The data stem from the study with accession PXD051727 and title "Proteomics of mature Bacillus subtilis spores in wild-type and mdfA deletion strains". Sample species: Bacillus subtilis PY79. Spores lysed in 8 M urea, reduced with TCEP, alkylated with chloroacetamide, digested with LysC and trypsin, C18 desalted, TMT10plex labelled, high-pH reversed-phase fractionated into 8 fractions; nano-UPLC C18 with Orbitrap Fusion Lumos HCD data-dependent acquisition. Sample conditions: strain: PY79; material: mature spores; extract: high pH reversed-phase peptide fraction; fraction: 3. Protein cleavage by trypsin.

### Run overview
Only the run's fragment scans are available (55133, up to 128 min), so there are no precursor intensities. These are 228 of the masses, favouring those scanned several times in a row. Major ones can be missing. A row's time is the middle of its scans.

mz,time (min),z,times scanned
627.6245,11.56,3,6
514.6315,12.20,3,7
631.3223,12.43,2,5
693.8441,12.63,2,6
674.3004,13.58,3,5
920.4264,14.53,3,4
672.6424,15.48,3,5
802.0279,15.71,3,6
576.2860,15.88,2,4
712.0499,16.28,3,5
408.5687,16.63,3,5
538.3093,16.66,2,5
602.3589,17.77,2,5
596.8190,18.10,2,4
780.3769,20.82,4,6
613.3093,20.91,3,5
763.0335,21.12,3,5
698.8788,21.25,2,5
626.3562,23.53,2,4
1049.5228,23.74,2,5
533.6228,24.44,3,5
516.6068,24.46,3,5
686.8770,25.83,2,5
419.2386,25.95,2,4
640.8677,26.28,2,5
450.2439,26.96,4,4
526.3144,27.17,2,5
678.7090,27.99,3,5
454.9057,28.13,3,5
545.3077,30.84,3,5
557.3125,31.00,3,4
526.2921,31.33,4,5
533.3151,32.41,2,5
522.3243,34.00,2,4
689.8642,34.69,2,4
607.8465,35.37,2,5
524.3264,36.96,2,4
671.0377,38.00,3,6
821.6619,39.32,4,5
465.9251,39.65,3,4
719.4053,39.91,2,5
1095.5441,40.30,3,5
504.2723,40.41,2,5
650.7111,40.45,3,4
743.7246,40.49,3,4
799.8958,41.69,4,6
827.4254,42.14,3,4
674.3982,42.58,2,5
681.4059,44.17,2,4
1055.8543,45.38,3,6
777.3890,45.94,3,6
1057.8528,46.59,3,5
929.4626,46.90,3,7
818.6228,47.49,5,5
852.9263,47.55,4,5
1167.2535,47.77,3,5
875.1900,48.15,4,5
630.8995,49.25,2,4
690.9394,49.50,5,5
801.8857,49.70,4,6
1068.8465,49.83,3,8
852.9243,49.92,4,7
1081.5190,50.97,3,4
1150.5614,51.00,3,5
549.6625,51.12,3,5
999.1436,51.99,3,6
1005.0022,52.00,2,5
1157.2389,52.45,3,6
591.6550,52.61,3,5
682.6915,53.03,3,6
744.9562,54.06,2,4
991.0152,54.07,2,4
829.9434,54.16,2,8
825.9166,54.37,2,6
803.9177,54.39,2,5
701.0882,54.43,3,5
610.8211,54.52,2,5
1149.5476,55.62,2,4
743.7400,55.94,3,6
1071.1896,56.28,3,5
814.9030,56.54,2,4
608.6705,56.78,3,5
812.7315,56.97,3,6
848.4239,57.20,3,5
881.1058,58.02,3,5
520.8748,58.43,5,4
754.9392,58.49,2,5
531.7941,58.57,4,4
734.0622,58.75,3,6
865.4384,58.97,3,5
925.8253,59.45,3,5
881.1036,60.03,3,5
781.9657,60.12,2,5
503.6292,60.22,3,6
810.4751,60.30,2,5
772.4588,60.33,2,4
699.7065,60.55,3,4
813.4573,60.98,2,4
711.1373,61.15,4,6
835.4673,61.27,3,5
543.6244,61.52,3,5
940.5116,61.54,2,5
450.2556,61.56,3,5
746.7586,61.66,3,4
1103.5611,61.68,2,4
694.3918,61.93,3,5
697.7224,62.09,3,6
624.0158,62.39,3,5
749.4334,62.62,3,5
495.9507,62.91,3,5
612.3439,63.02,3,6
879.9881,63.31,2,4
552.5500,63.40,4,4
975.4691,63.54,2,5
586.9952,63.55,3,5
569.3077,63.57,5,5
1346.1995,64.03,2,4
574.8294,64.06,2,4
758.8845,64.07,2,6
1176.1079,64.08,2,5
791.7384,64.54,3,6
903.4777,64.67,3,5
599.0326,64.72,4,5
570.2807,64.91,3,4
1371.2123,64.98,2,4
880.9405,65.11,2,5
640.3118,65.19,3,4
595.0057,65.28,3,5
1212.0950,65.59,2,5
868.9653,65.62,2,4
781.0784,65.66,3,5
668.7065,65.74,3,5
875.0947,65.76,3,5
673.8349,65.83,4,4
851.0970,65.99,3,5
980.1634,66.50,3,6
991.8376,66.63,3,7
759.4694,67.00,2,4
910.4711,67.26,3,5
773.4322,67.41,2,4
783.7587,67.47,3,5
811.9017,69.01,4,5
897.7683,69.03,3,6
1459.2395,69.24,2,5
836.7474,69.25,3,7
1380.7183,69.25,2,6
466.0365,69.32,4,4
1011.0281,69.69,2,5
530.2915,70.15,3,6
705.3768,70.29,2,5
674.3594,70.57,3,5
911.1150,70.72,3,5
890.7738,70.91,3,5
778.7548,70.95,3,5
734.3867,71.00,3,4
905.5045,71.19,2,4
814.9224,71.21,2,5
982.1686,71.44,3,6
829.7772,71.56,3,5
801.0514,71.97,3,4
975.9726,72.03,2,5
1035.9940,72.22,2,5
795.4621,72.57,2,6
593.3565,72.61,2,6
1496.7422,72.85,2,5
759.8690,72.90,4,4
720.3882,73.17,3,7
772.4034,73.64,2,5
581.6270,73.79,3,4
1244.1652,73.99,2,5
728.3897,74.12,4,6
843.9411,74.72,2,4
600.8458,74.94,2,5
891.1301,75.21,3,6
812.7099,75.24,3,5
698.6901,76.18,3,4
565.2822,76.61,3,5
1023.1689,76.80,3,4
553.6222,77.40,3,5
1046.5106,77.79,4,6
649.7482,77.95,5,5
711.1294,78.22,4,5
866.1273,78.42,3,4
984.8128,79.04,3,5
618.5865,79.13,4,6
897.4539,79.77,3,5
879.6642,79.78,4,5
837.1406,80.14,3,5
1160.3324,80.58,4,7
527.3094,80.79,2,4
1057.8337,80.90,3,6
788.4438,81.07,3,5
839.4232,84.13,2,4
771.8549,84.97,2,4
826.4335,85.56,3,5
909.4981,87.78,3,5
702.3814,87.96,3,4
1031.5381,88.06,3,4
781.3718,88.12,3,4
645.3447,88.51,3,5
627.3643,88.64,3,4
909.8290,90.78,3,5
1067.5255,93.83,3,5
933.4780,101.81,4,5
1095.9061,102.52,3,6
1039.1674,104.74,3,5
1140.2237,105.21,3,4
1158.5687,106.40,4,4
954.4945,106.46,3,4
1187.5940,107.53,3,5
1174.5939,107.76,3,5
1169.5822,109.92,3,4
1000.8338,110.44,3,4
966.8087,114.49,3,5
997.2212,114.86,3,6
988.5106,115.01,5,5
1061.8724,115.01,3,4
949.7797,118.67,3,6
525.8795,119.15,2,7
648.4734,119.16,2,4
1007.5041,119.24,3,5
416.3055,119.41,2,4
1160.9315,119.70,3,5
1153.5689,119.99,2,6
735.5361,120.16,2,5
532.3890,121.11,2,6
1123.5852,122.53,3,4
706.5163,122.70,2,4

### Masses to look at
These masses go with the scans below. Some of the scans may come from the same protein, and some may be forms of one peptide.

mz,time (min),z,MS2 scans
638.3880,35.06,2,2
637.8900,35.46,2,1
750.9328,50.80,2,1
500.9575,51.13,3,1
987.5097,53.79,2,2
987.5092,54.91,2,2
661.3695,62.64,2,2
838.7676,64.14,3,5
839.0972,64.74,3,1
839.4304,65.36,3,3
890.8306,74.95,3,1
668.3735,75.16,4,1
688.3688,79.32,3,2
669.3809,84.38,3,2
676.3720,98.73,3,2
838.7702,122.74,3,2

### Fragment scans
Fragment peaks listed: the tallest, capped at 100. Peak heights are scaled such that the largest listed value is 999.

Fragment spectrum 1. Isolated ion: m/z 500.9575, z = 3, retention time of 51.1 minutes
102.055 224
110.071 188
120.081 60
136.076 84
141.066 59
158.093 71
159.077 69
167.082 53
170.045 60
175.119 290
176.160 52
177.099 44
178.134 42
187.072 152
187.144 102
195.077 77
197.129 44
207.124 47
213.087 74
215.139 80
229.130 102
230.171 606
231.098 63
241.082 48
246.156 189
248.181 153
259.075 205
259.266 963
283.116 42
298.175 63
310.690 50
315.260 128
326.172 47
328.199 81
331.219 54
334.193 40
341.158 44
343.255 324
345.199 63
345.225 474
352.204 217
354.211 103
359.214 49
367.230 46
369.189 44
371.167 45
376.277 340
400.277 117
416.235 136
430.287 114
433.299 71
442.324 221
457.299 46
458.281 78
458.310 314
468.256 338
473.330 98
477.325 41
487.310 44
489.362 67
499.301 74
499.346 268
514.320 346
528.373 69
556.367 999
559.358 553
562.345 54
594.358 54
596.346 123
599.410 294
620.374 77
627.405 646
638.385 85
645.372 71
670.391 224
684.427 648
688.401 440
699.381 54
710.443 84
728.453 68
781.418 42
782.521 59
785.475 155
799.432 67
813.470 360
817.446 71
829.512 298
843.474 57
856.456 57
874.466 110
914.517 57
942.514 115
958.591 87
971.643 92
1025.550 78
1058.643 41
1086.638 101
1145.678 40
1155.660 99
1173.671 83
Peak annotations:
* 175.119 = y1+
* 246.156 = y2+
* 345.225 = y3+
* 458.310 = y4+
* 559.358 = y5+
* 688.401 = y6+
* 817.446 = y7+
* 874.466 = y8+
* 343.255 = b1+
* 442.324 = b2+
* 499.346 = b3+
* 556.367 = b4+
* 627.405 = b5+
* 684.427 = b6+
* 813.470 = b7+
* 942.514 = b8+
* 158.093 = y1-NH3+
* 229.130 = y2-NH3+
* 328.199 = y3-NH3+
* 670.391 = y6-H2O+
* 799.432 = y7-H2O+
* 856.456 = y8-H2O+
* 1025.550 = b9-H2O+
* 315.260 = a1+
* 528.373 = a4+
* 599.410 = a5+
* 785.475 = a7+
* 914.517 = a8+
* 159.077 = GE-CO internal
* 187.072 = GE internal
* 187.144 = TI-CO internal
* 197.129 = TI-H2O internal
* 213.087 = ET-H2O internal
* 215.139 = TI internal
* 231.098 = ET internal
* 102.055 = imm E
* 230.171 = whole tag
Peptide matches:
1. (tmt)-LVGGAGEETIVAR: 0.99

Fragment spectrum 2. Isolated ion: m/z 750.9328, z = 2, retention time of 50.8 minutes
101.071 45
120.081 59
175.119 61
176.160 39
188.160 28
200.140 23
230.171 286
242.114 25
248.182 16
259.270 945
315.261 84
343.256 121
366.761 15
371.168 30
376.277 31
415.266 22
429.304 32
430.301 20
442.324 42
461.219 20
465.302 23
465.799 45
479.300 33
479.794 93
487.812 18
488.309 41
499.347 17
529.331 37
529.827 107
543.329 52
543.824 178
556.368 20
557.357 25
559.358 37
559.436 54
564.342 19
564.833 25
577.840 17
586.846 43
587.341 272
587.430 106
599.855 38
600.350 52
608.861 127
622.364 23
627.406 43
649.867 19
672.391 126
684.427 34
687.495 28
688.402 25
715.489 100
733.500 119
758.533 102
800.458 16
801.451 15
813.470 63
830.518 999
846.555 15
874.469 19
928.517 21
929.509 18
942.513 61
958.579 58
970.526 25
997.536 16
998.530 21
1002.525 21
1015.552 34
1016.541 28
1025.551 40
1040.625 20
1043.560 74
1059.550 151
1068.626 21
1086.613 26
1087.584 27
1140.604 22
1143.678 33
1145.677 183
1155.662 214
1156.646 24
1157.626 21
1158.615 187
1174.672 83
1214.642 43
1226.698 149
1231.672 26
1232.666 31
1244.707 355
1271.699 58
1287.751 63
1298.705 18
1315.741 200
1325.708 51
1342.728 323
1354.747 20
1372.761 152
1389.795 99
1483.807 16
Same neutral mass as scan 1, at another charge and at about the same time. The peaks in common include scan 1's b5+, b6+, b7+, b8+, y1+, y5+, y6+ and y8+.
Peak annotations:
* 175.119 = y1+
* 559.358 = y5+
* 688.402 = y6+
* 874.469 = y8+
* 1002.525 = y10+
* 1059.550 = y11+
* 1158.615 = y12+
* 343.256 = b1+
* 442.324 = b2+
* 499.347 = b3+
* 556.368 = b4+
* 627.406 = b5+
* 684.427 = b6+
* 813.470 = b7+
* 942.513 = b8+
* 1043.560 = b9+
* 1156.646 = b10+
* 1140.604 = y12-H2O+
* 1025.551 = b9-H2O+
* 315.261 = a1+
* 230.171 = whole tag
Peptide matches:
1. (tmt)-LVGGAGEETIVAR: 0.90

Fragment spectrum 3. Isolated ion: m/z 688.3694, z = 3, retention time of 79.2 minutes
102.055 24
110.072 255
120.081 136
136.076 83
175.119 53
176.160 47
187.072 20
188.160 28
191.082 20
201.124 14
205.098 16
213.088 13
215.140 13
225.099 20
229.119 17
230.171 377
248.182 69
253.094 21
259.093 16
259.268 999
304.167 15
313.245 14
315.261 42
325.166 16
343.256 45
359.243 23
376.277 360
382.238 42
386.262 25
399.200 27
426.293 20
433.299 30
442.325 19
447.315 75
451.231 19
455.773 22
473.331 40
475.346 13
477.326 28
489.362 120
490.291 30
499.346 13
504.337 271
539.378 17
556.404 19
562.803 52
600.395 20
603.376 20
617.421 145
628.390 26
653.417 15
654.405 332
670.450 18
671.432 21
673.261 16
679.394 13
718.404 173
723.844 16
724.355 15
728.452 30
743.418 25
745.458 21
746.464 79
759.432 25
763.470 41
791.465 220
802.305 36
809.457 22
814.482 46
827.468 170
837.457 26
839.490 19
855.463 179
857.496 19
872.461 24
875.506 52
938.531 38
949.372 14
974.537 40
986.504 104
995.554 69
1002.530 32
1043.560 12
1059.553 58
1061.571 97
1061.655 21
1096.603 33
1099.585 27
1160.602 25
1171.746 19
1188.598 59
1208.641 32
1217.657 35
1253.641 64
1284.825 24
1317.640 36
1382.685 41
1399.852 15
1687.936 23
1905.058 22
Peak annotations:
* 376.277 = y1+
* 447.315 = y2+
* 504.337 = y3+
* 617.421 = y4+
* 746.464 = y5+
* 875.506 = y6+
* 1061.571 = y8+
* 1208.641 = y9+
* 343.256 = b1+
* 490.291 = b2+
* 603.376 = b3+
* 718.404 = b4+
* 855.463 = b5+
* 1002.530 = b6+
* 1059.553 = b7+
* 1188.598 = b8+
* 1317.640 = b9+
* 723.844 = b10++
* 600.395 = y4-NH3+
* 728.452 = y5-H2O+
* 857.496 = y6-H2O+
* 1043.560 = y8-H2O+
* 426.293 = b2-CH4SO+
* 539.378 = b3-CH4SO+
* 654.405 = b4-CH4SO+
* 791.465 = b5-CH4SO+
* 837.457 = b5-H2O+
* 938.531 = b6-CH4SO+
* 995.554 = b7-CH4SO+
* 1253.641 = b9-CH4SO+
* 1382.685 = b10-CH4SO+
* 315.261 = a1+
* 827.468 = a5+
* 974.537 = a6+
* 1160.602 = a8+
* 102.055 = imm E
* 110.072 = imm H
* 120.081 = imm F
* 230.171 = whole tag
Peptide matches:
1. (tmt)-LM(ox)LDHFGEEELGAK(tmt): 0.99

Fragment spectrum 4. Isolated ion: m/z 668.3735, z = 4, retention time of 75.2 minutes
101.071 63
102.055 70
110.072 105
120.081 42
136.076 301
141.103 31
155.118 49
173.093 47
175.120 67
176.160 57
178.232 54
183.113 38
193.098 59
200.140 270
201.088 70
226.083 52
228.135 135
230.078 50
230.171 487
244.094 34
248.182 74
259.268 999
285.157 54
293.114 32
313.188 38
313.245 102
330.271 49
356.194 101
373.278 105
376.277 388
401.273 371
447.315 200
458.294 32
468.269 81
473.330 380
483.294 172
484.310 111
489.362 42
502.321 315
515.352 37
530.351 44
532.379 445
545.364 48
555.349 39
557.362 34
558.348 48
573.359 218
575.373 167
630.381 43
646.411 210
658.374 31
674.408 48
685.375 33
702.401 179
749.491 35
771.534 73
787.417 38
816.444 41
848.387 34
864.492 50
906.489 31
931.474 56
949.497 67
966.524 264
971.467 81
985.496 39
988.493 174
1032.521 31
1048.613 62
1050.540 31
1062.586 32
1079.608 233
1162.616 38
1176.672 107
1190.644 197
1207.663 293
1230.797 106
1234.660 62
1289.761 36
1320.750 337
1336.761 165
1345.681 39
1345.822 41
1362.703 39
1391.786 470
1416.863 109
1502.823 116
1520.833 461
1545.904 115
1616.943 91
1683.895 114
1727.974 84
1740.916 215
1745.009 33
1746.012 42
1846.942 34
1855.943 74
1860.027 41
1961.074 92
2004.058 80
Peak annotations:
* 376.277 = y1+
* 447.315 = y2+
* 575.373 = y3+
* 646.411 = y4+
* 1230.797 = y7+
* 1345.822 = y8+
* 1416.863 = y9+
* 1545.904 = y10+
* 1616.943 = y11+
* 1745.009 = y12+
* 1860.027 = y13+
* 1961.074 = y14+
* 228.135 = b2+
* 285.157 = b3+
* 356.194 = b4+
* 557.362 = y3-H2O+
* 558.348 = y3-NH3+
* 1727.974 = y12-NH3+
* 864.492 = y12-NH3++
* 200.140 = a2+
* 101.071 = imm Q
* 102.055 = imm E
* 230.171 = whole tag
* 1746.012 = y12+ isotope
Peptide matches:
1. NIGAILQTDQAEADK(tmt)NIAQAK(tmt): 0.99

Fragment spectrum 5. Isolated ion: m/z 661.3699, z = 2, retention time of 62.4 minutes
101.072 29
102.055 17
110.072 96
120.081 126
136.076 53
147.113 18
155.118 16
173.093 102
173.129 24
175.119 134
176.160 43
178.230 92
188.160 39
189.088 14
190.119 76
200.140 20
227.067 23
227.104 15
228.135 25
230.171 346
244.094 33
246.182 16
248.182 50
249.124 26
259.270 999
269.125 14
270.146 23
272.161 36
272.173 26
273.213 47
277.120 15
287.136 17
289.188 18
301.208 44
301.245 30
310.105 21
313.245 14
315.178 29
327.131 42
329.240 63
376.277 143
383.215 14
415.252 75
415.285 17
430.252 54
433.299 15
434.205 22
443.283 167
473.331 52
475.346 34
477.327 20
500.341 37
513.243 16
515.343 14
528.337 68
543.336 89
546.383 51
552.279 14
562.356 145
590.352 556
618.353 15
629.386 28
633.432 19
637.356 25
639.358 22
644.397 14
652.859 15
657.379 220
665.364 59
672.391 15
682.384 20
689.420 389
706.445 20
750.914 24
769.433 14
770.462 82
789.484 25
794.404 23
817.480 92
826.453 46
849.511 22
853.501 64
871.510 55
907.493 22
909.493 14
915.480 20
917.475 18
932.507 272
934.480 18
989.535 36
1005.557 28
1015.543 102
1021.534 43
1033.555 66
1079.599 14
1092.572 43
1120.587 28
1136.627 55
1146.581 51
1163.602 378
Peak annotations:
* 175.119 = y1+
* 552.279 = y4+
* 665.364 = y5+
* 794.404 = y6+
* 907.493 = y7+
* 1021.534 = y8+
* 301.208 = b1+
* 415.252 = b2+
* 528.337 = b3+
* 657.379 = b4+
* 770.462 = b5+
* 871.510 = b6+
* 287.136 = y2-NH3+
* 434.205 = y3-NH3+
* 853.501 = b6-H2O+
* 273.213 = a1+
* 500.341 = a3+
* 629.386 = a4+
* 652.859 = prec-NH3++
* 102.055 = imm E
* 120.081 = imm F
* 230.171 = whole tag
Peptide matches:
1. (tmt)-ANIELTFER: 0.99

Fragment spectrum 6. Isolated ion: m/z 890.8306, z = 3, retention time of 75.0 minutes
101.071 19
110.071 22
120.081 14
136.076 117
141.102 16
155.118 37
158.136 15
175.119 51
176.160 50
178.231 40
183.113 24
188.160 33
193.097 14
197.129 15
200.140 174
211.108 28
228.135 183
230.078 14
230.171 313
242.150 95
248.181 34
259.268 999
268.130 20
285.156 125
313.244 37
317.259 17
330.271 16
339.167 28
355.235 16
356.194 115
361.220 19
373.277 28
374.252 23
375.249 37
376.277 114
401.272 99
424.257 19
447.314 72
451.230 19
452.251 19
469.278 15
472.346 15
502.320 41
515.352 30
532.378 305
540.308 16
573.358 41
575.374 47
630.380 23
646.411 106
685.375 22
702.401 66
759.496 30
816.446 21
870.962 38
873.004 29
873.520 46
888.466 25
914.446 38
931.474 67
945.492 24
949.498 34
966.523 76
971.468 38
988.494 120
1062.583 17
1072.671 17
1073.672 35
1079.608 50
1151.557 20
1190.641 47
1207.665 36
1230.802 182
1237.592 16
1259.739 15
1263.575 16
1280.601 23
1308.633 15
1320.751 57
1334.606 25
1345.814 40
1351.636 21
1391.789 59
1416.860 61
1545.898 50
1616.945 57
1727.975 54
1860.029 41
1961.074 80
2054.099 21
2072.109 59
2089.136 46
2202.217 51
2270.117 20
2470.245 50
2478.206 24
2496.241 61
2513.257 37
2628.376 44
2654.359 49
Same neutral mass as scan 4, at another charge and at about the same time. Recurring here: that scan's y4+, y7+, y8+, y9+, y10+, y11+, y13+ and y14+.
Peak annotations:
* 376.277 = y1+
* 447.314 = y2+
* 575.374 = y3+
* 646.411 = y4+
* 759.496 = y5+
* 1230.802 = y7+
* 1345.814 = y8+
* 1416.860 = y9+
* 1545.898 = y10+
* 1616.945 = y11+
* 873.004 = y12++
* 1860.029 = y13+
* 1961.074 = y14+
* 2089.136 = y15+
* 2202.217 = y16+
* 228.135 = b2+
* 285.156 = b3+
* 356.194 = b4+
* 469.278 = b5+
* 1727.975 = y12-NH3+
* 2072.109 = y15-NH3+
* 211.108 = b2-NH3+
* 268.130 = b3-NH3+
* 339.167 = b4-NH3+
* 452.251 = b5-NH3+
* 200.140 = a2+
* 242.150 = IGA internal
* 355.235 = ILQ internal
* 101.071 = imm Q
* 230.171 = whole tag
Peptide matches:
1. NIGAILQTDQAEADK(tmt)NIAQAK(tmt): 0.99

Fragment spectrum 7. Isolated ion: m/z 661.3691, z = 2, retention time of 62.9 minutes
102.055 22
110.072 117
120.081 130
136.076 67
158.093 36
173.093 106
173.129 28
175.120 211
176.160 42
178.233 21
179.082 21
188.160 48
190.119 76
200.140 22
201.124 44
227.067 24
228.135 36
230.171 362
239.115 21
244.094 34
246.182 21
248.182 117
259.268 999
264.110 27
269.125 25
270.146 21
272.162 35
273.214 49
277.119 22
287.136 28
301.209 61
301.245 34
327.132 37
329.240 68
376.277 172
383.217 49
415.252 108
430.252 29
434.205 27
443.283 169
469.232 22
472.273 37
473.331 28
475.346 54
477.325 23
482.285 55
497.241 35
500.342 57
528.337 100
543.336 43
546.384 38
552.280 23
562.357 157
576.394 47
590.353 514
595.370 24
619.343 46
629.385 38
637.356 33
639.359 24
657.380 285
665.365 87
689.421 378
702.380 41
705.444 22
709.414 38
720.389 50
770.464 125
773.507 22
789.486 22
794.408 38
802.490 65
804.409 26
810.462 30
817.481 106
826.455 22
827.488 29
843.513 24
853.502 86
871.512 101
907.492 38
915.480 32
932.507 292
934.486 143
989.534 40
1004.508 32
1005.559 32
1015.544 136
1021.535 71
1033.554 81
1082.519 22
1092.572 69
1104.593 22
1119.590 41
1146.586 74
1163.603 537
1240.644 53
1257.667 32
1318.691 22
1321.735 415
The same precursor as scan 5. The peaks in common include scan 5's b5+, b6+, y1+, y4+, y5+, y6+, y7+ and y8+.
Peak annotations:
* 175.120 = y1+
* 552.280 = y4+
* 665.365 = y5+
* 794.408 = y6+
* 907.492 = y7+
* 1021.535 = y8+
* 301.209 = b1+
* 415.252 = b2+
* 528.337 = b3+
* 657.380 = b4+
* 770.464 = b5+
* 871.512 = b6+
* 158.093 = y1-NH3+
* 287.136 = y2-NH3+
* 434.205 = y3-NH3+
* 1004.508 = y8-NH3+
* 853.502 = b6-H2O+
* 273.214 = a1+
* 500.342 = a3+
* 629.385 = a4+
* 843.513 = a6+
* 1321.735 = prec+
* 102.055 = imm E
* 120.081 = imm F
* 230.171 = whole tag
Peptide matches:
1. (tmt)-ANIELTFER: 0.99

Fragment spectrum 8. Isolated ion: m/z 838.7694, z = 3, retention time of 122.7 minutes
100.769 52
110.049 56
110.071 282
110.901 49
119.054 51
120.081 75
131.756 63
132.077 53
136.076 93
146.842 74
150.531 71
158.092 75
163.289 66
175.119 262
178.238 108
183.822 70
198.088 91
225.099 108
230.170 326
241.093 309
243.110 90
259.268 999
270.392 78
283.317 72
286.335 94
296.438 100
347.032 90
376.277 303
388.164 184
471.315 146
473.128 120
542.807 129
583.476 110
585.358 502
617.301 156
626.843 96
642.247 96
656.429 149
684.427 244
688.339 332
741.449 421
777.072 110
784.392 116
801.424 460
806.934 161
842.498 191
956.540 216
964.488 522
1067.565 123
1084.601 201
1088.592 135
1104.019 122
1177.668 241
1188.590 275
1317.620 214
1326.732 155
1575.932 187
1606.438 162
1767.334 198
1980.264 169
Peak annotations:
* 175.119 = y1+
* 617.301 = y6+
* 688.339 = y7+
* 801.424 = y8+
* 964.488 = y9+
* 1188.590 = y11+
* 1317.620 = y12+
* 471.315 = b3+
* 585.358 = b4+
* 684.427 = b5+
* 741.449 = b6+
* 842.498 = b7+
* 956.540 = b8+
* 1084.601 = b9+
* 1326.732 = b11+
* 158.092 = y1-NH3+
* 784.392 = y8-NH3+
* 1067.565 = b9-NH3+
* 656.429 = a5+
* 225.099 = SH internal
* 243.110 = NQ internal
* 388.164 = SHY internal
* 110.071 = imm H
* 136.076 = imm Y
* 230.170 = whole tag
Peptide matches:
1. (tmt)-AGLNVGTNQLESHYLAGGNVDR: 0.99

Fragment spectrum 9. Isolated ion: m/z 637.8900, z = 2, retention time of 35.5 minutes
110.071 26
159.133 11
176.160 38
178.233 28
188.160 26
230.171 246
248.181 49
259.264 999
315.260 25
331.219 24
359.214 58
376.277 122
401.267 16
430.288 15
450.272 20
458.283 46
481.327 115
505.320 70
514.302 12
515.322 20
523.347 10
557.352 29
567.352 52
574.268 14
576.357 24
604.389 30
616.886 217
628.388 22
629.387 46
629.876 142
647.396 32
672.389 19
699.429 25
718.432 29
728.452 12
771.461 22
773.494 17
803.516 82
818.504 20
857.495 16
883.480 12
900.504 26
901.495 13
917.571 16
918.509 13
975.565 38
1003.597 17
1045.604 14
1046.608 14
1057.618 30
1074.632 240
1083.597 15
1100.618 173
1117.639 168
Peak annotations:
* 376.277 = y1+
* 505.320 = y2+
* 576.357 = y3+
* 647.396 = y4+
* 718.432 = y5+
* 359.214 = b1+
* 458.283 = b2+
* 557.352 = b3+
* 628.388 = b4+
* 699.429 = b5+
* 629.387 = y4-H2O+
* 450.272 = y7-NH3++
* 331.219 = a1+
* 430.288 = a2+
* 230.171 = whole tag
Peptide matches:
1. (tmt)-EVVAAAEK(tmt): 0.99

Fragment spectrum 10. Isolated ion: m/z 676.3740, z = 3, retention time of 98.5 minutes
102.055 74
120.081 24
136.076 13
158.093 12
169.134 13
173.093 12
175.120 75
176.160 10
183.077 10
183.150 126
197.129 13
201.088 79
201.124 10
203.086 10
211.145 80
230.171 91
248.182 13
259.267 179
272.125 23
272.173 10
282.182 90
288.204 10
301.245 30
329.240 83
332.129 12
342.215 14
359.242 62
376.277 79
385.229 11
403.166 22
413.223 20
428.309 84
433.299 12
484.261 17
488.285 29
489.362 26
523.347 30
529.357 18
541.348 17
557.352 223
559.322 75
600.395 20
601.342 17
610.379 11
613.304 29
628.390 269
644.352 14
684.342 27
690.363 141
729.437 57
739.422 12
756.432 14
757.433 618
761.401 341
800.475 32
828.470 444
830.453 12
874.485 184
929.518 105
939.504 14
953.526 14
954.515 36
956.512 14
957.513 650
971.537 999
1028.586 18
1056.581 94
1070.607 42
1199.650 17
Peak annotations:
* 175.120 = y1+
* 288.204 = y2+
* 359.242 = y3+
* 488.285 = y4+
* 559.322 = y5+
* 690.363 = y6+
* 761.401 = y7+
* 874.485 = y8+
* 971.537 = y9+
* 1070.607 = y10+
* 1199.650 = y11+
* 329.240 = b1+
* 428.309 = b2+
* 557.352 = b3+
* 628.390 = b4+
* 757.433 = b5+
* 828.470 = b6+
* 957.513 = b7+
* 1056.581 = b8+
* 158.093 = y1-NH3+
* 342.215 = y3-NH3+
* 953.526 = y9-H2O+
* 954.515 = y9-NH3+
* 610.379 = b4-H2O+
* 739.422 = b5-H2O+
* 939.504 = b7-H2O+
* 301.245 = a1+
* 529.357 = a3+
* 600.395 = a4+
* 729.437 = a5+
* 800.475 = a6+
* 929.518 = a7+
* 1028.586 = a8+
* 169.134 = VP-CO internal
* 173.093 = EA-CO internal
* 183.077 = EA-H2O internal
* 183.150 = PL-CO internal
* 197.129 = VP internal
* 201.088 = EA internal
* 203.086 = AM internal
* 211.145 = PL internal
* 272.125 = AEA internal
* 282.182 = PLA internal
* 332.129 = MAE internal
* 403.166 = AMAE internal
* 413.223 = PLAM internal
* 484.261 = PLAMA internal
* 613.304 = PLAMAE internal
* 102.055 = imm E
* 230.171 = whole tag
Peptide matches:
1. (tmt)-VVEAEAEVPLAMAEALR: 0.99

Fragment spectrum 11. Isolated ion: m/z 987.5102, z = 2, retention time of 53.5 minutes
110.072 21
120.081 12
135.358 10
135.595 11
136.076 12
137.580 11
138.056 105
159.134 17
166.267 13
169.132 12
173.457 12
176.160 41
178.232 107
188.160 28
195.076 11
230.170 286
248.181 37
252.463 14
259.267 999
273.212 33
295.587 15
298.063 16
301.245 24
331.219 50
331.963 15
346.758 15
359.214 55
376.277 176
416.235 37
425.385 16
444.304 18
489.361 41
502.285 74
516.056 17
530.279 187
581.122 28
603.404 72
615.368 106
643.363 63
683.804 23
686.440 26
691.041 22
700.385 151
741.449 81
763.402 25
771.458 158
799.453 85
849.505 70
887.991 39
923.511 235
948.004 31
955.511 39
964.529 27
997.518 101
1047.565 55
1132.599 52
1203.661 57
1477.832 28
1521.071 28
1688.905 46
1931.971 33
Peak annotations:
* 376.277 = y1+
* 489.361 = y2+
* 603.404 = y3+
* 359.214 = b1+
* 416.235 = b2+
* 530.279 = b3+
* 643.363 = b4+
* 700.385 = b5+
* 799.453 = b6+
* 686.440 = y4-CH4SO+
* 849.505 = y5-CH4SO+
* 964.529 = y6-CH4SO+
* 997.518 = b8-CH4SO+
* 331.219 = a1+
* 502.285 = a3+
* 615.368 = a4+
* 771.458 = a6+
* 955.511 = prec-CH4SO++
* 136.076 = imm Y
* 230.170 = whole tag
Peptide matches:
1. (tmt)-EGNIGVM(ox)DYM(ox)NIK(tmt): 0.99

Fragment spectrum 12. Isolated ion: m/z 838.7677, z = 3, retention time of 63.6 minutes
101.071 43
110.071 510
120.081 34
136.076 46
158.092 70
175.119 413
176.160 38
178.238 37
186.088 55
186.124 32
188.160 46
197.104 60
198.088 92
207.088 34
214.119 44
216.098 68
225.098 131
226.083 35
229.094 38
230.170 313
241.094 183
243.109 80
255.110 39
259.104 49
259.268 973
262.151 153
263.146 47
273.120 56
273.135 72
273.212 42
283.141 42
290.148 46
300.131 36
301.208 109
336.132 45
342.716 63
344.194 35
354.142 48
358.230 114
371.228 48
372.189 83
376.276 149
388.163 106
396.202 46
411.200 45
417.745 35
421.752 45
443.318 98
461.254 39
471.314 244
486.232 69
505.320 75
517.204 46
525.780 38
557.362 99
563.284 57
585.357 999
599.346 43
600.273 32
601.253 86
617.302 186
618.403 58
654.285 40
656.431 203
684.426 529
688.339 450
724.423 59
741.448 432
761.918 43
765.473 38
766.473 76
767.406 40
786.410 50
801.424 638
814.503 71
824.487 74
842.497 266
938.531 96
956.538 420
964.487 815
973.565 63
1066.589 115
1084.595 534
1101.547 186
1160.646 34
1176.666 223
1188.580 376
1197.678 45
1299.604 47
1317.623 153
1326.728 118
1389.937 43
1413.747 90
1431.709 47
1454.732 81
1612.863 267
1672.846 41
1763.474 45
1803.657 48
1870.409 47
Same precursor as scan 8, but 59 min earlier. Recurring here: scan 8's b11+, y1+, y6+, y7+, y8+, y9+, y11+ and y12+.
Peak annotations:
* 175.119 = y1+
* 290.148 = y2+
* 617.302 = y6+
* 688.339 = y7+
* 801.424 = y8+
* 964.487 = y9+
* 1101.547 = y10+
* 1188.580 = y11+
* 1317.623 = y12+
* 301.208 = b1+
* 358.230 = b2+
* 471.314 = b3+
* 585.357 = b4+
* 684.426 = b5+
* 741.448 = b6+
* 842.497 = b7+
* 956.538 = b8+
* 1084.595 = b9+
* 1197.678 = b10+
* 1326.728 = b11+
* 1413.747 = b12+
* 158.092 = y1-NH3+
* 273.120 = y2-NH3+
* 372.189 = y3-NH3+
* 486.232 = y4-NH3+
* 600.273 = y6-NH3+
* 1299.604 = y12-H2O+
* 724.423 = b6-NH3+
* 824.487 = b7-H2O+
* 938.531 = b8-H2O+
* 1066.589 = b9-H2O+
* 767.406 = b13-NH3++
* 273.212 = a1+
* 443.318 = a3+
* 557.362 = a4+
* 656.431 = a5+
* 814.503 = a7+
* 186.088 = AGG internal
* 186.124 = NV-CO internal
* 197.104 = SH-CO internal
* 198.088 = TN-H2O internal
* 207.088 = SH-H2O internal
* 214.119 = NV internal
* 216.098 = TN internal
* 225.098 = SH internal
* 229.094 = GGN internal
* 243.109 = NQ internal
* 300.131 = AGGN internal
* 336.132 = ESH-H2O internal
* 354.142 = ESH internal
* 388.163 = SHY internal
* 517.204 = ESHY internal
* 101.071 = imm Q
* 110.071 = imm H
* 136.076 = imm Y
* 230.170 = whole tag
Peptide matches:
1. (tmt)-AGLNVGTNQLESHYLAGGNVDR: 0.99

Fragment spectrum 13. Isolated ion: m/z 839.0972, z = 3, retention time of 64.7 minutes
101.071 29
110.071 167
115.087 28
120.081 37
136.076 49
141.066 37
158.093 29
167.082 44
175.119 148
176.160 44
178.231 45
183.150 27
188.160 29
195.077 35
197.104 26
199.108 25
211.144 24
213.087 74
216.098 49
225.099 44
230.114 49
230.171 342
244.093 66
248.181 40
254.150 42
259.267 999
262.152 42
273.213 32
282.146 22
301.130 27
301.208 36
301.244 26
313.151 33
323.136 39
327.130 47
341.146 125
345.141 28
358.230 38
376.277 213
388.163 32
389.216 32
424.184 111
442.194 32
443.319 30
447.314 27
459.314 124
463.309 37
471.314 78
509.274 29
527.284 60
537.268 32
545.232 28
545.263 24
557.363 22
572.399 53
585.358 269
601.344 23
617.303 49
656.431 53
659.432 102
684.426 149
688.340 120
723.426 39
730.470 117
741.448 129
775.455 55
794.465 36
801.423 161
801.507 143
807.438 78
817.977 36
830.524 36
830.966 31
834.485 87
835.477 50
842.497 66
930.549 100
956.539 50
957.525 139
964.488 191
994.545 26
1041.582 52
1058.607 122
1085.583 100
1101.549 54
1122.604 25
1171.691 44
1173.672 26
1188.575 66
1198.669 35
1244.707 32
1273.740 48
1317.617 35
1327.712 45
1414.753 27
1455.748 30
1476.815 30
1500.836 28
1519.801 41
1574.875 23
Relative to scan 8, the neutral mass is about 0.98 Da heavier. The peaks in common include scan 8's b7+, y1+, y6+, y7+, y8+, y9+, y11+ and y12+. Shifted by that mass: scan 8's b8+ to 957.525, b9+ to 1085.583, b11+ to 1327.712.
Peak annotations:
* 175.119 = y1+
* 389.216 = y3+
* 617.303 = y6+
* 688.340 = y7+
* 801.423 = y8+
* 964.488 = y9+
* 1101.549 = y10+
* 1188.575 = y11+
* 1317.617 = y12+
* 301.208 = b1+
* 358.230 = b2+
* 471.314 = b3+
* 585.358 = b4+
* 684.426 = b5+
* 741.448 = b6+
* 842.497 = b7+
* 957.525 = b8+
* 1085.583 = b9+
* 1198.669 = b10+
* 1327.712 = b11+
* 1414.753 = b12+
* 158.093 = y1-NH3+
* 273.213 = a1+
* 443.319 = a3+
* 557.363 = a4+
* 656.431 = a5+
* 327.130 = TN(deam)Q-H2O internal
* 345.141 = TN(deam)Q internal
* 388.163 = SHY internal
* 101.071 = imm Q
* 110.071 = imm H
* 136.076 = imm Y
* 230.171 = whole tag
Peptide matches:
1. (tmt)-AGLNVGTN(deam)QLESHYLAGGNVDR: 0.75
2. (tmt)-AGLNVGTNQ(deam)LESHYLAGGNVDR: 0.25
Same sequence; the site is what is uncertain.

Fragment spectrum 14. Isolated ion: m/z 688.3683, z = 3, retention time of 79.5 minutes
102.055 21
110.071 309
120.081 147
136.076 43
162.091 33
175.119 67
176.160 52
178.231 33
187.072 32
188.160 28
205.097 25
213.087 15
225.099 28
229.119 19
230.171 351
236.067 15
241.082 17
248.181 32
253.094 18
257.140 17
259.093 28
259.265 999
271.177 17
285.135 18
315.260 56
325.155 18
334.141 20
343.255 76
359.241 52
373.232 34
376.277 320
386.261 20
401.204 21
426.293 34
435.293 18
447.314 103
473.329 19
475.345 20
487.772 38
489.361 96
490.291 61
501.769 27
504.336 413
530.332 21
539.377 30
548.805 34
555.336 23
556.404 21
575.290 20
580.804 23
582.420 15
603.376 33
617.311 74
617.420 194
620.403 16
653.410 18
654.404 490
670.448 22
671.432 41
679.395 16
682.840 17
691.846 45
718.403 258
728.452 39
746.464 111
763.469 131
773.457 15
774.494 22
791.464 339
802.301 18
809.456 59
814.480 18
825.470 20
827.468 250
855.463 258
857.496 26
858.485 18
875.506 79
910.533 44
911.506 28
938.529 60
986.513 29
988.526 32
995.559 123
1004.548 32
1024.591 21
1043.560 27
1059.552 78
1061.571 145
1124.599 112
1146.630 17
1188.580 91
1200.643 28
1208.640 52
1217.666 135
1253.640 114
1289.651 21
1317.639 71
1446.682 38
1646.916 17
Same precursor as scan 3 and at about the same time. Shared peaks include that scan's y1+, y2+, y3+, y4+, y5+, y6+, y8+ and y9+.
Peak annotations:
* 376.277 = y1+
* 447.314 = y2+
* 504.336 = y3+
* 617.420 = y4+
* 746.464 = y5+
* 875.506 = y6+
* 1004.548 = y7+
* 1061.571 = y8+
* 1208.640 = y9+
* 343.255 = b1+
* 490.291 = b2+
* 603.376 = b3+
* 718.403 = b4+
* 855.463 = b5+
* 501.769 = b6++
* 1059.552 = b7+
* 1317.639 = b9+
* 1446.682 = b10+
* 728.452 = y5-H2O+
* 857.496 = y6-H2O+
* 858.485 = y6-NH3+
* 1043.560 = y8-H2O+
* 426.293 = b2-CH4SO+
* 539.377 = b3-CH4SO+
* 654.404 = b4-CH4SO+
* 791.464 = b5-CH4SO+
* 938.529 = b6-CH4SO+
* 995.559 = b7-CH4SO+
* 1124.599 = b8-CH4SO+
* 1253.640 = b9-CH4SO+
* 315.260 = a1+
* 827.468 = a5+
* 1289.651 = a9+
* 334.141 = FGE internal
* 102.055 = imm E
* 110.071 = imm H
* 120.081 = imm F
* 230.171 = whole tag
Peptide matches:
1. (tmt)-LM(ox)LDHFGEEELGAK(tmt): 0.99

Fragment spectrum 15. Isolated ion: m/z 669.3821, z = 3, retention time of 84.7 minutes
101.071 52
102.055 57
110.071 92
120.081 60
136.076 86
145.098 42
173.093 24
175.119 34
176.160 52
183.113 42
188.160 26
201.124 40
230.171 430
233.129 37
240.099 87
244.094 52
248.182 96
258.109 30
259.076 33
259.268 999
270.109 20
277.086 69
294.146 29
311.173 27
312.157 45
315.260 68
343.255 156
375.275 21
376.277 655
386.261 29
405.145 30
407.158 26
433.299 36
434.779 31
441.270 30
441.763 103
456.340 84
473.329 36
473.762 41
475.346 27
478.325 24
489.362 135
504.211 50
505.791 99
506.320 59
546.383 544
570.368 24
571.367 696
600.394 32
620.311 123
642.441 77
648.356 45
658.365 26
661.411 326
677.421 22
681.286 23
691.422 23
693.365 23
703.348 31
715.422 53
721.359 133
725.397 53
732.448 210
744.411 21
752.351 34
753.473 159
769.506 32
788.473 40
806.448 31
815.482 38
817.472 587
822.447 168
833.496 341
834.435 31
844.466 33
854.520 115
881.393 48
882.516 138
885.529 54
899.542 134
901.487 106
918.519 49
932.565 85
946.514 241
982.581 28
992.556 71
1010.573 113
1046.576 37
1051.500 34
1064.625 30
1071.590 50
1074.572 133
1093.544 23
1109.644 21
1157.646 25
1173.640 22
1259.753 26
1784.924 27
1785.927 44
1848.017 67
Peak annotations:
* 376.277 = y1+
* 489.362 = y2+
* 546.383 = y3+
* 661.411 = y4+
* 732.448 = y5+
* 833.496 = y6+
* 932.565 = y7+
* 343.255 = b1+
* 456.340 = b2+
* 571.367 = b3+
* 817.472 = b5+
* 946.514 = b6+
* 1074.572 = b7+
* 1173.640 = b8+
* 715.422 = y5-NH3+
* 815.482 = y6-H2O+
* 753.473 = b5-CH4SO+
* 882.516 = b6-CH4SO+
* 1010.573 = b7-CH4SO+
* 1109.644 = b8-CH4SO+
* 315.260 = a1+
* 918.519 = a6+
* 1046.576 = a7+
* 145.098 = TA-CO internal
* 173.093 = TA internal
* 183.113 = VT-H2O internal
* 201.124 = VT internal
* 240.099 = EQ-H2O internal
* 244.094 = ADG internal
* 258.109 = EQ internal
* 259.076 = M(ox)E-H2O internal
* 277.086 = M(ox)E internal
* 405.145 = M(ox)EQ internal
* 504.211 = VM(ox)EQ internal
* 101.071 = imm Q
* 102.055 = imm E
* 230.171 = whole tag
Peptide matches:
1. (tmt)-ILDVM(ox)EQVTADGIK(tmt): 0.99

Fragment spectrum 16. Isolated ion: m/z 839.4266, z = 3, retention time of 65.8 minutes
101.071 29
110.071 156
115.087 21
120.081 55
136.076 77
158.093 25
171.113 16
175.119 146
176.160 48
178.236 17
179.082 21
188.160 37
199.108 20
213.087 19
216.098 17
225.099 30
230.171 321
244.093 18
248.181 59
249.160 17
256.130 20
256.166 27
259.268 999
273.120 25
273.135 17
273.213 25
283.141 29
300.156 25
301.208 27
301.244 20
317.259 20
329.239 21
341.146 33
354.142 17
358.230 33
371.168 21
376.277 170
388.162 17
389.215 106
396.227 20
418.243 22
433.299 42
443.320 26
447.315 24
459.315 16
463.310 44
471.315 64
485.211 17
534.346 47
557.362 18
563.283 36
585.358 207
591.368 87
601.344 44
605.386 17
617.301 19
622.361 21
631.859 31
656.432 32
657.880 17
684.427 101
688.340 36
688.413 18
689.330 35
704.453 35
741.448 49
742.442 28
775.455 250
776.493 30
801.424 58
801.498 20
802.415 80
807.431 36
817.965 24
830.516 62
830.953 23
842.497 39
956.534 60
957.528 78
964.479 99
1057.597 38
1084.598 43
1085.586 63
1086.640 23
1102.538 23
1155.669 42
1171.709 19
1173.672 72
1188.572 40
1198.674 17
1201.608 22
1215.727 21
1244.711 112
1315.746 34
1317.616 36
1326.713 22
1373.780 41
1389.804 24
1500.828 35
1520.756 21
Peak annotations:
* 175.119 = y1+
* 389.215 = y3+
* 617.301 = y6+
* 688.340 = y7+
* 801.424 = y8+
* 964.479 = y9+
* 1188.572 = y11+
* 1317.616 = y12+
* 301.208 = b1+
* 358.230 = b2+
* 471.315 = b3+
* 585.358 = b4+
* 684.427 = b5+
* 741.448 = b6+
* 842.497 = b7+
* 957.528 = b8+
* 1085.586 = b9+
* 1198.674 = b10+
* 158.093 = y1-NH3+
* 273.120 = y2-NH3+
* 273.213 = a1+
* 443.320 = a3+
* 557.362 = a4+
* 656.432 = a5+
* 354.142 = ESH internal
* 388.162 = SHY internal
* 101.071 = imm Q
* 110.071 = imm H
* 136.076 = imm Y
* 230.171 = whole tag
Peptide matches:
1. (tmt)-AGLNVGTN(deam)QLESHYLAGGNVDR with an M+1 precursor: 0.90

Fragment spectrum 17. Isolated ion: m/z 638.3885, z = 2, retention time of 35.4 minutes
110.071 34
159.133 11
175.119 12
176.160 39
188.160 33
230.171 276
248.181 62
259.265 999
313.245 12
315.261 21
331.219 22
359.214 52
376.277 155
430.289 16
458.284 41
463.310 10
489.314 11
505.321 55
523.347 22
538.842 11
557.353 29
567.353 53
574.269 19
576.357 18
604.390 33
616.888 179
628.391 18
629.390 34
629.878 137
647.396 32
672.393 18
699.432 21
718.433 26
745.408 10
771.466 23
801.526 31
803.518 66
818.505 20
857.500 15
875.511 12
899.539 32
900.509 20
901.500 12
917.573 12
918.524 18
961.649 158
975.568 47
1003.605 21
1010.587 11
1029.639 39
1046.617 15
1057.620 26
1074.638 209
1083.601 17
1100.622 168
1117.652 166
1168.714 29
Peak annotations:
* 376.277 = y1+
* 505.321 = y2+
* 576.357 = y3+
* 647.396 = y4+
* 718.433 = y5+
* 359.214 = b1+
* 458.284 = b2+
* 557.353 = b3+
* 628.391 = b4+
* 699.432 = b5+
* 629.390 = y4-H2O+
* 899.539 = y7-NH3+
* 331.219 = a1+
* 430.289 = a2+
* 230.171 = whole tag
Peptide matches:
1. (tmt)-EVVAAAEK(tmt) with an M+1 precursor: 0.90

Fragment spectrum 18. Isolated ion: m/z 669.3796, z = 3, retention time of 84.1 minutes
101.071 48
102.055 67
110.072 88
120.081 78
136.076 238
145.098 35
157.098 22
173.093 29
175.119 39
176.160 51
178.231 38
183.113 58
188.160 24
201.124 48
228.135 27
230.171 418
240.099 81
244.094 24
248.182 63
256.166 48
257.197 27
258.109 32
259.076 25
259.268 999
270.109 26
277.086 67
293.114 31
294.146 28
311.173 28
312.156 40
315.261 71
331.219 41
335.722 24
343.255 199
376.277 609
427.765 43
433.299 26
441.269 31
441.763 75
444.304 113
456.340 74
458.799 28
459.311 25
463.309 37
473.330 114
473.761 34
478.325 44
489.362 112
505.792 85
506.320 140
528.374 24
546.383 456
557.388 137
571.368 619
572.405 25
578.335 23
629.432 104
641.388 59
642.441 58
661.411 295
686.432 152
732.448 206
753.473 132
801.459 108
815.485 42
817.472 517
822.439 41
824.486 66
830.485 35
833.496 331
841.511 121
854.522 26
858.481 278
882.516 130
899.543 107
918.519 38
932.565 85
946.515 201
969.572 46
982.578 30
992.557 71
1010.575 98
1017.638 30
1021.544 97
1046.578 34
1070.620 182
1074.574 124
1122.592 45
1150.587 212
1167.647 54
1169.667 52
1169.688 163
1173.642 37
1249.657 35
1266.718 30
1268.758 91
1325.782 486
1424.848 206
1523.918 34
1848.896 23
Same precursor as scan 15. Recurring here: scan 15's b8+, y1+, y2+, y3+, y4+, y5+, y6+ and y7+.
Peak annotations:
* 376.277 = y1+
* 489.362 = y2+
* 546.383 = y3+
* 661.411 = y4+
* 732.448 = y5+
* 833.496 = y6+
* 932.565 = y7+
* 343.255 = b1+
* 456.340 = b2+
* 571.368 = b3+
* 817.472 = b5+
* 946.515 = b6+
* 1074.574 = b7+
* 1173.642 = b8+
* 528.374 = y3-H2O+
* 815.485 = y6-H2O+
* 753.473 = b5-CH4SO+
* 882.516 = b6-CH4SO+
* 1010.575 = b7-CH4SO+
* 315.261 = a1+
* 918.519 = a6+
* 1046.578 = a7+
* 244.094 = ADG internal
* 101.071 = imm Q
* 102.055 = imm E
* 230.171 = whole tag
Peptide matches:
1. (tmt)-ILDVM(ox)EQVTADGIK(tmt): 0.99

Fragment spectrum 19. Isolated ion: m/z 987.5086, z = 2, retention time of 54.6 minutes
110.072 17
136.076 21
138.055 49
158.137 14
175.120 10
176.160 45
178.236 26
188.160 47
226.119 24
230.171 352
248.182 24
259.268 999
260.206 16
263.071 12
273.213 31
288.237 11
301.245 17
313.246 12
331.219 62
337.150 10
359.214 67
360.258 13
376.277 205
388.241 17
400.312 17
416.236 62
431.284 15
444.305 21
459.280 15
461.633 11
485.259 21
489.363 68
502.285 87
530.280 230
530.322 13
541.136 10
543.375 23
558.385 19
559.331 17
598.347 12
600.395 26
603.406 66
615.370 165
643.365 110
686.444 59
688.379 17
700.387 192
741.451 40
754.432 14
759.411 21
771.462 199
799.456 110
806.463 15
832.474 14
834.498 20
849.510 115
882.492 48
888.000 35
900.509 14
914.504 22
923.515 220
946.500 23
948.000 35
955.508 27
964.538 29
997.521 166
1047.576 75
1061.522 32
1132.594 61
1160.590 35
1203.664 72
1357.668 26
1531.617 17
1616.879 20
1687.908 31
Same precursor as scan 11. Recurring here: that scan's b2+, b3+, b4+, b5+, b6+, y1+, y2+ and y3+.
Peak annotations:
* 376.277 = y1+
* 489.363 = y2+
* 603.406 = y3+
* 359.214 = b1+
* 416.236 = b2+
* 530.280 = b3+
* 643.365 = b4+
* 700.387 = b5+
* 799.456 = b6+
* 946.500 = b7+
* 1061.522 = b8+
* 686.444 = y4-CH4SO+
* 849.510 = y5-CH4SO+
* 964.538 = y6-CH4SO+
* 882.492 = b7-CH4SO+
* 997.521 = b8-CH4SO+
* 1160.590 = b9-CH4SO+
* 331.219 = a1+
* 388.241 = a2+
* 502.285 = a3+
* 615.370 = a4+
* 771.462 = a6+
* 955.508 = prec-CH4SO++
* 136.076 = imm Y
* 230.171 = whole tag
Peptide matches:
1. (tmt)-EGNIGVM(ox)DYM(ox)NIK(tmt): 0.99

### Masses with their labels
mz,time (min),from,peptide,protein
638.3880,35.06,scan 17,(tmt)-EVVAAAEK(tmt) with an M+1 precursor,ycsA
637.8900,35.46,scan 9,(tmt)-EVVAAAEK(tmt),ycsA
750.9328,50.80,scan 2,(tmt)-LVGGAGEETIVAR,floA
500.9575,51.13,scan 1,(tmt)-LVGGAGEETIVAR,floA
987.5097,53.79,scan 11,(tmt)-EGNIGVM(ox)DYM(ox)NIK(tmt),floA
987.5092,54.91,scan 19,(tmt)-EGNIGVM(ox)DYM(ox)NIK(tmt),floA
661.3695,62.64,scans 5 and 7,(tmt)-ANIELTFER,floA
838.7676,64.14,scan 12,(tmt)-AGLNVGTNQLESHYLAGGNVDR,floA
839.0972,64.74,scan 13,(tmt)-AGLNVGTN(deam)QLESHYLAGGNVDR (site uncertain),floA
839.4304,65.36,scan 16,(tmt)-AGLNVGTN(deam)QLESHYLAGGNVDR with an M+1 precursor,floA
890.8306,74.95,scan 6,NIGAILQTDQAEADK(tmt)NIAQAK(tmt),floA
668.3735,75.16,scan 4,NIGAILQTDQAEADK(tmt)NIAQAK(tmt),floA
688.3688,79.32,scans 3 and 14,(tmt)-LM(ox)LDHFGEEELGAK(tmt),ycsA
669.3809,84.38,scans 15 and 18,(tmt)-ILDVM(ox)EQVTADGIK(tmt),ycsA
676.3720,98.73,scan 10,(tmt)-VVEAEAEVPLAMAEALR,floA
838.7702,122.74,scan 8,(tmt)-AGLNVGTNQLESHYLAGGNVDR,floA

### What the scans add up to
- Scans 1, 2, 4, 5, 6, 7, 8, 10, 11, 12, 13, 16 and 19: 6 peptides of Flotillin-like protein FloA (floA, P54466). These scans cover residues 69-90, 101-109, 163-175, 230-250 and 276-305 of its 331 residues.
- Scans 3, 9, 14, 15, 17 and 18: 3 peptides of Probable tartrate dehydrogenase/decarboxylase (ycsA, P42958). These scans cover residues 19-26 and 303-330 of its 354 residues.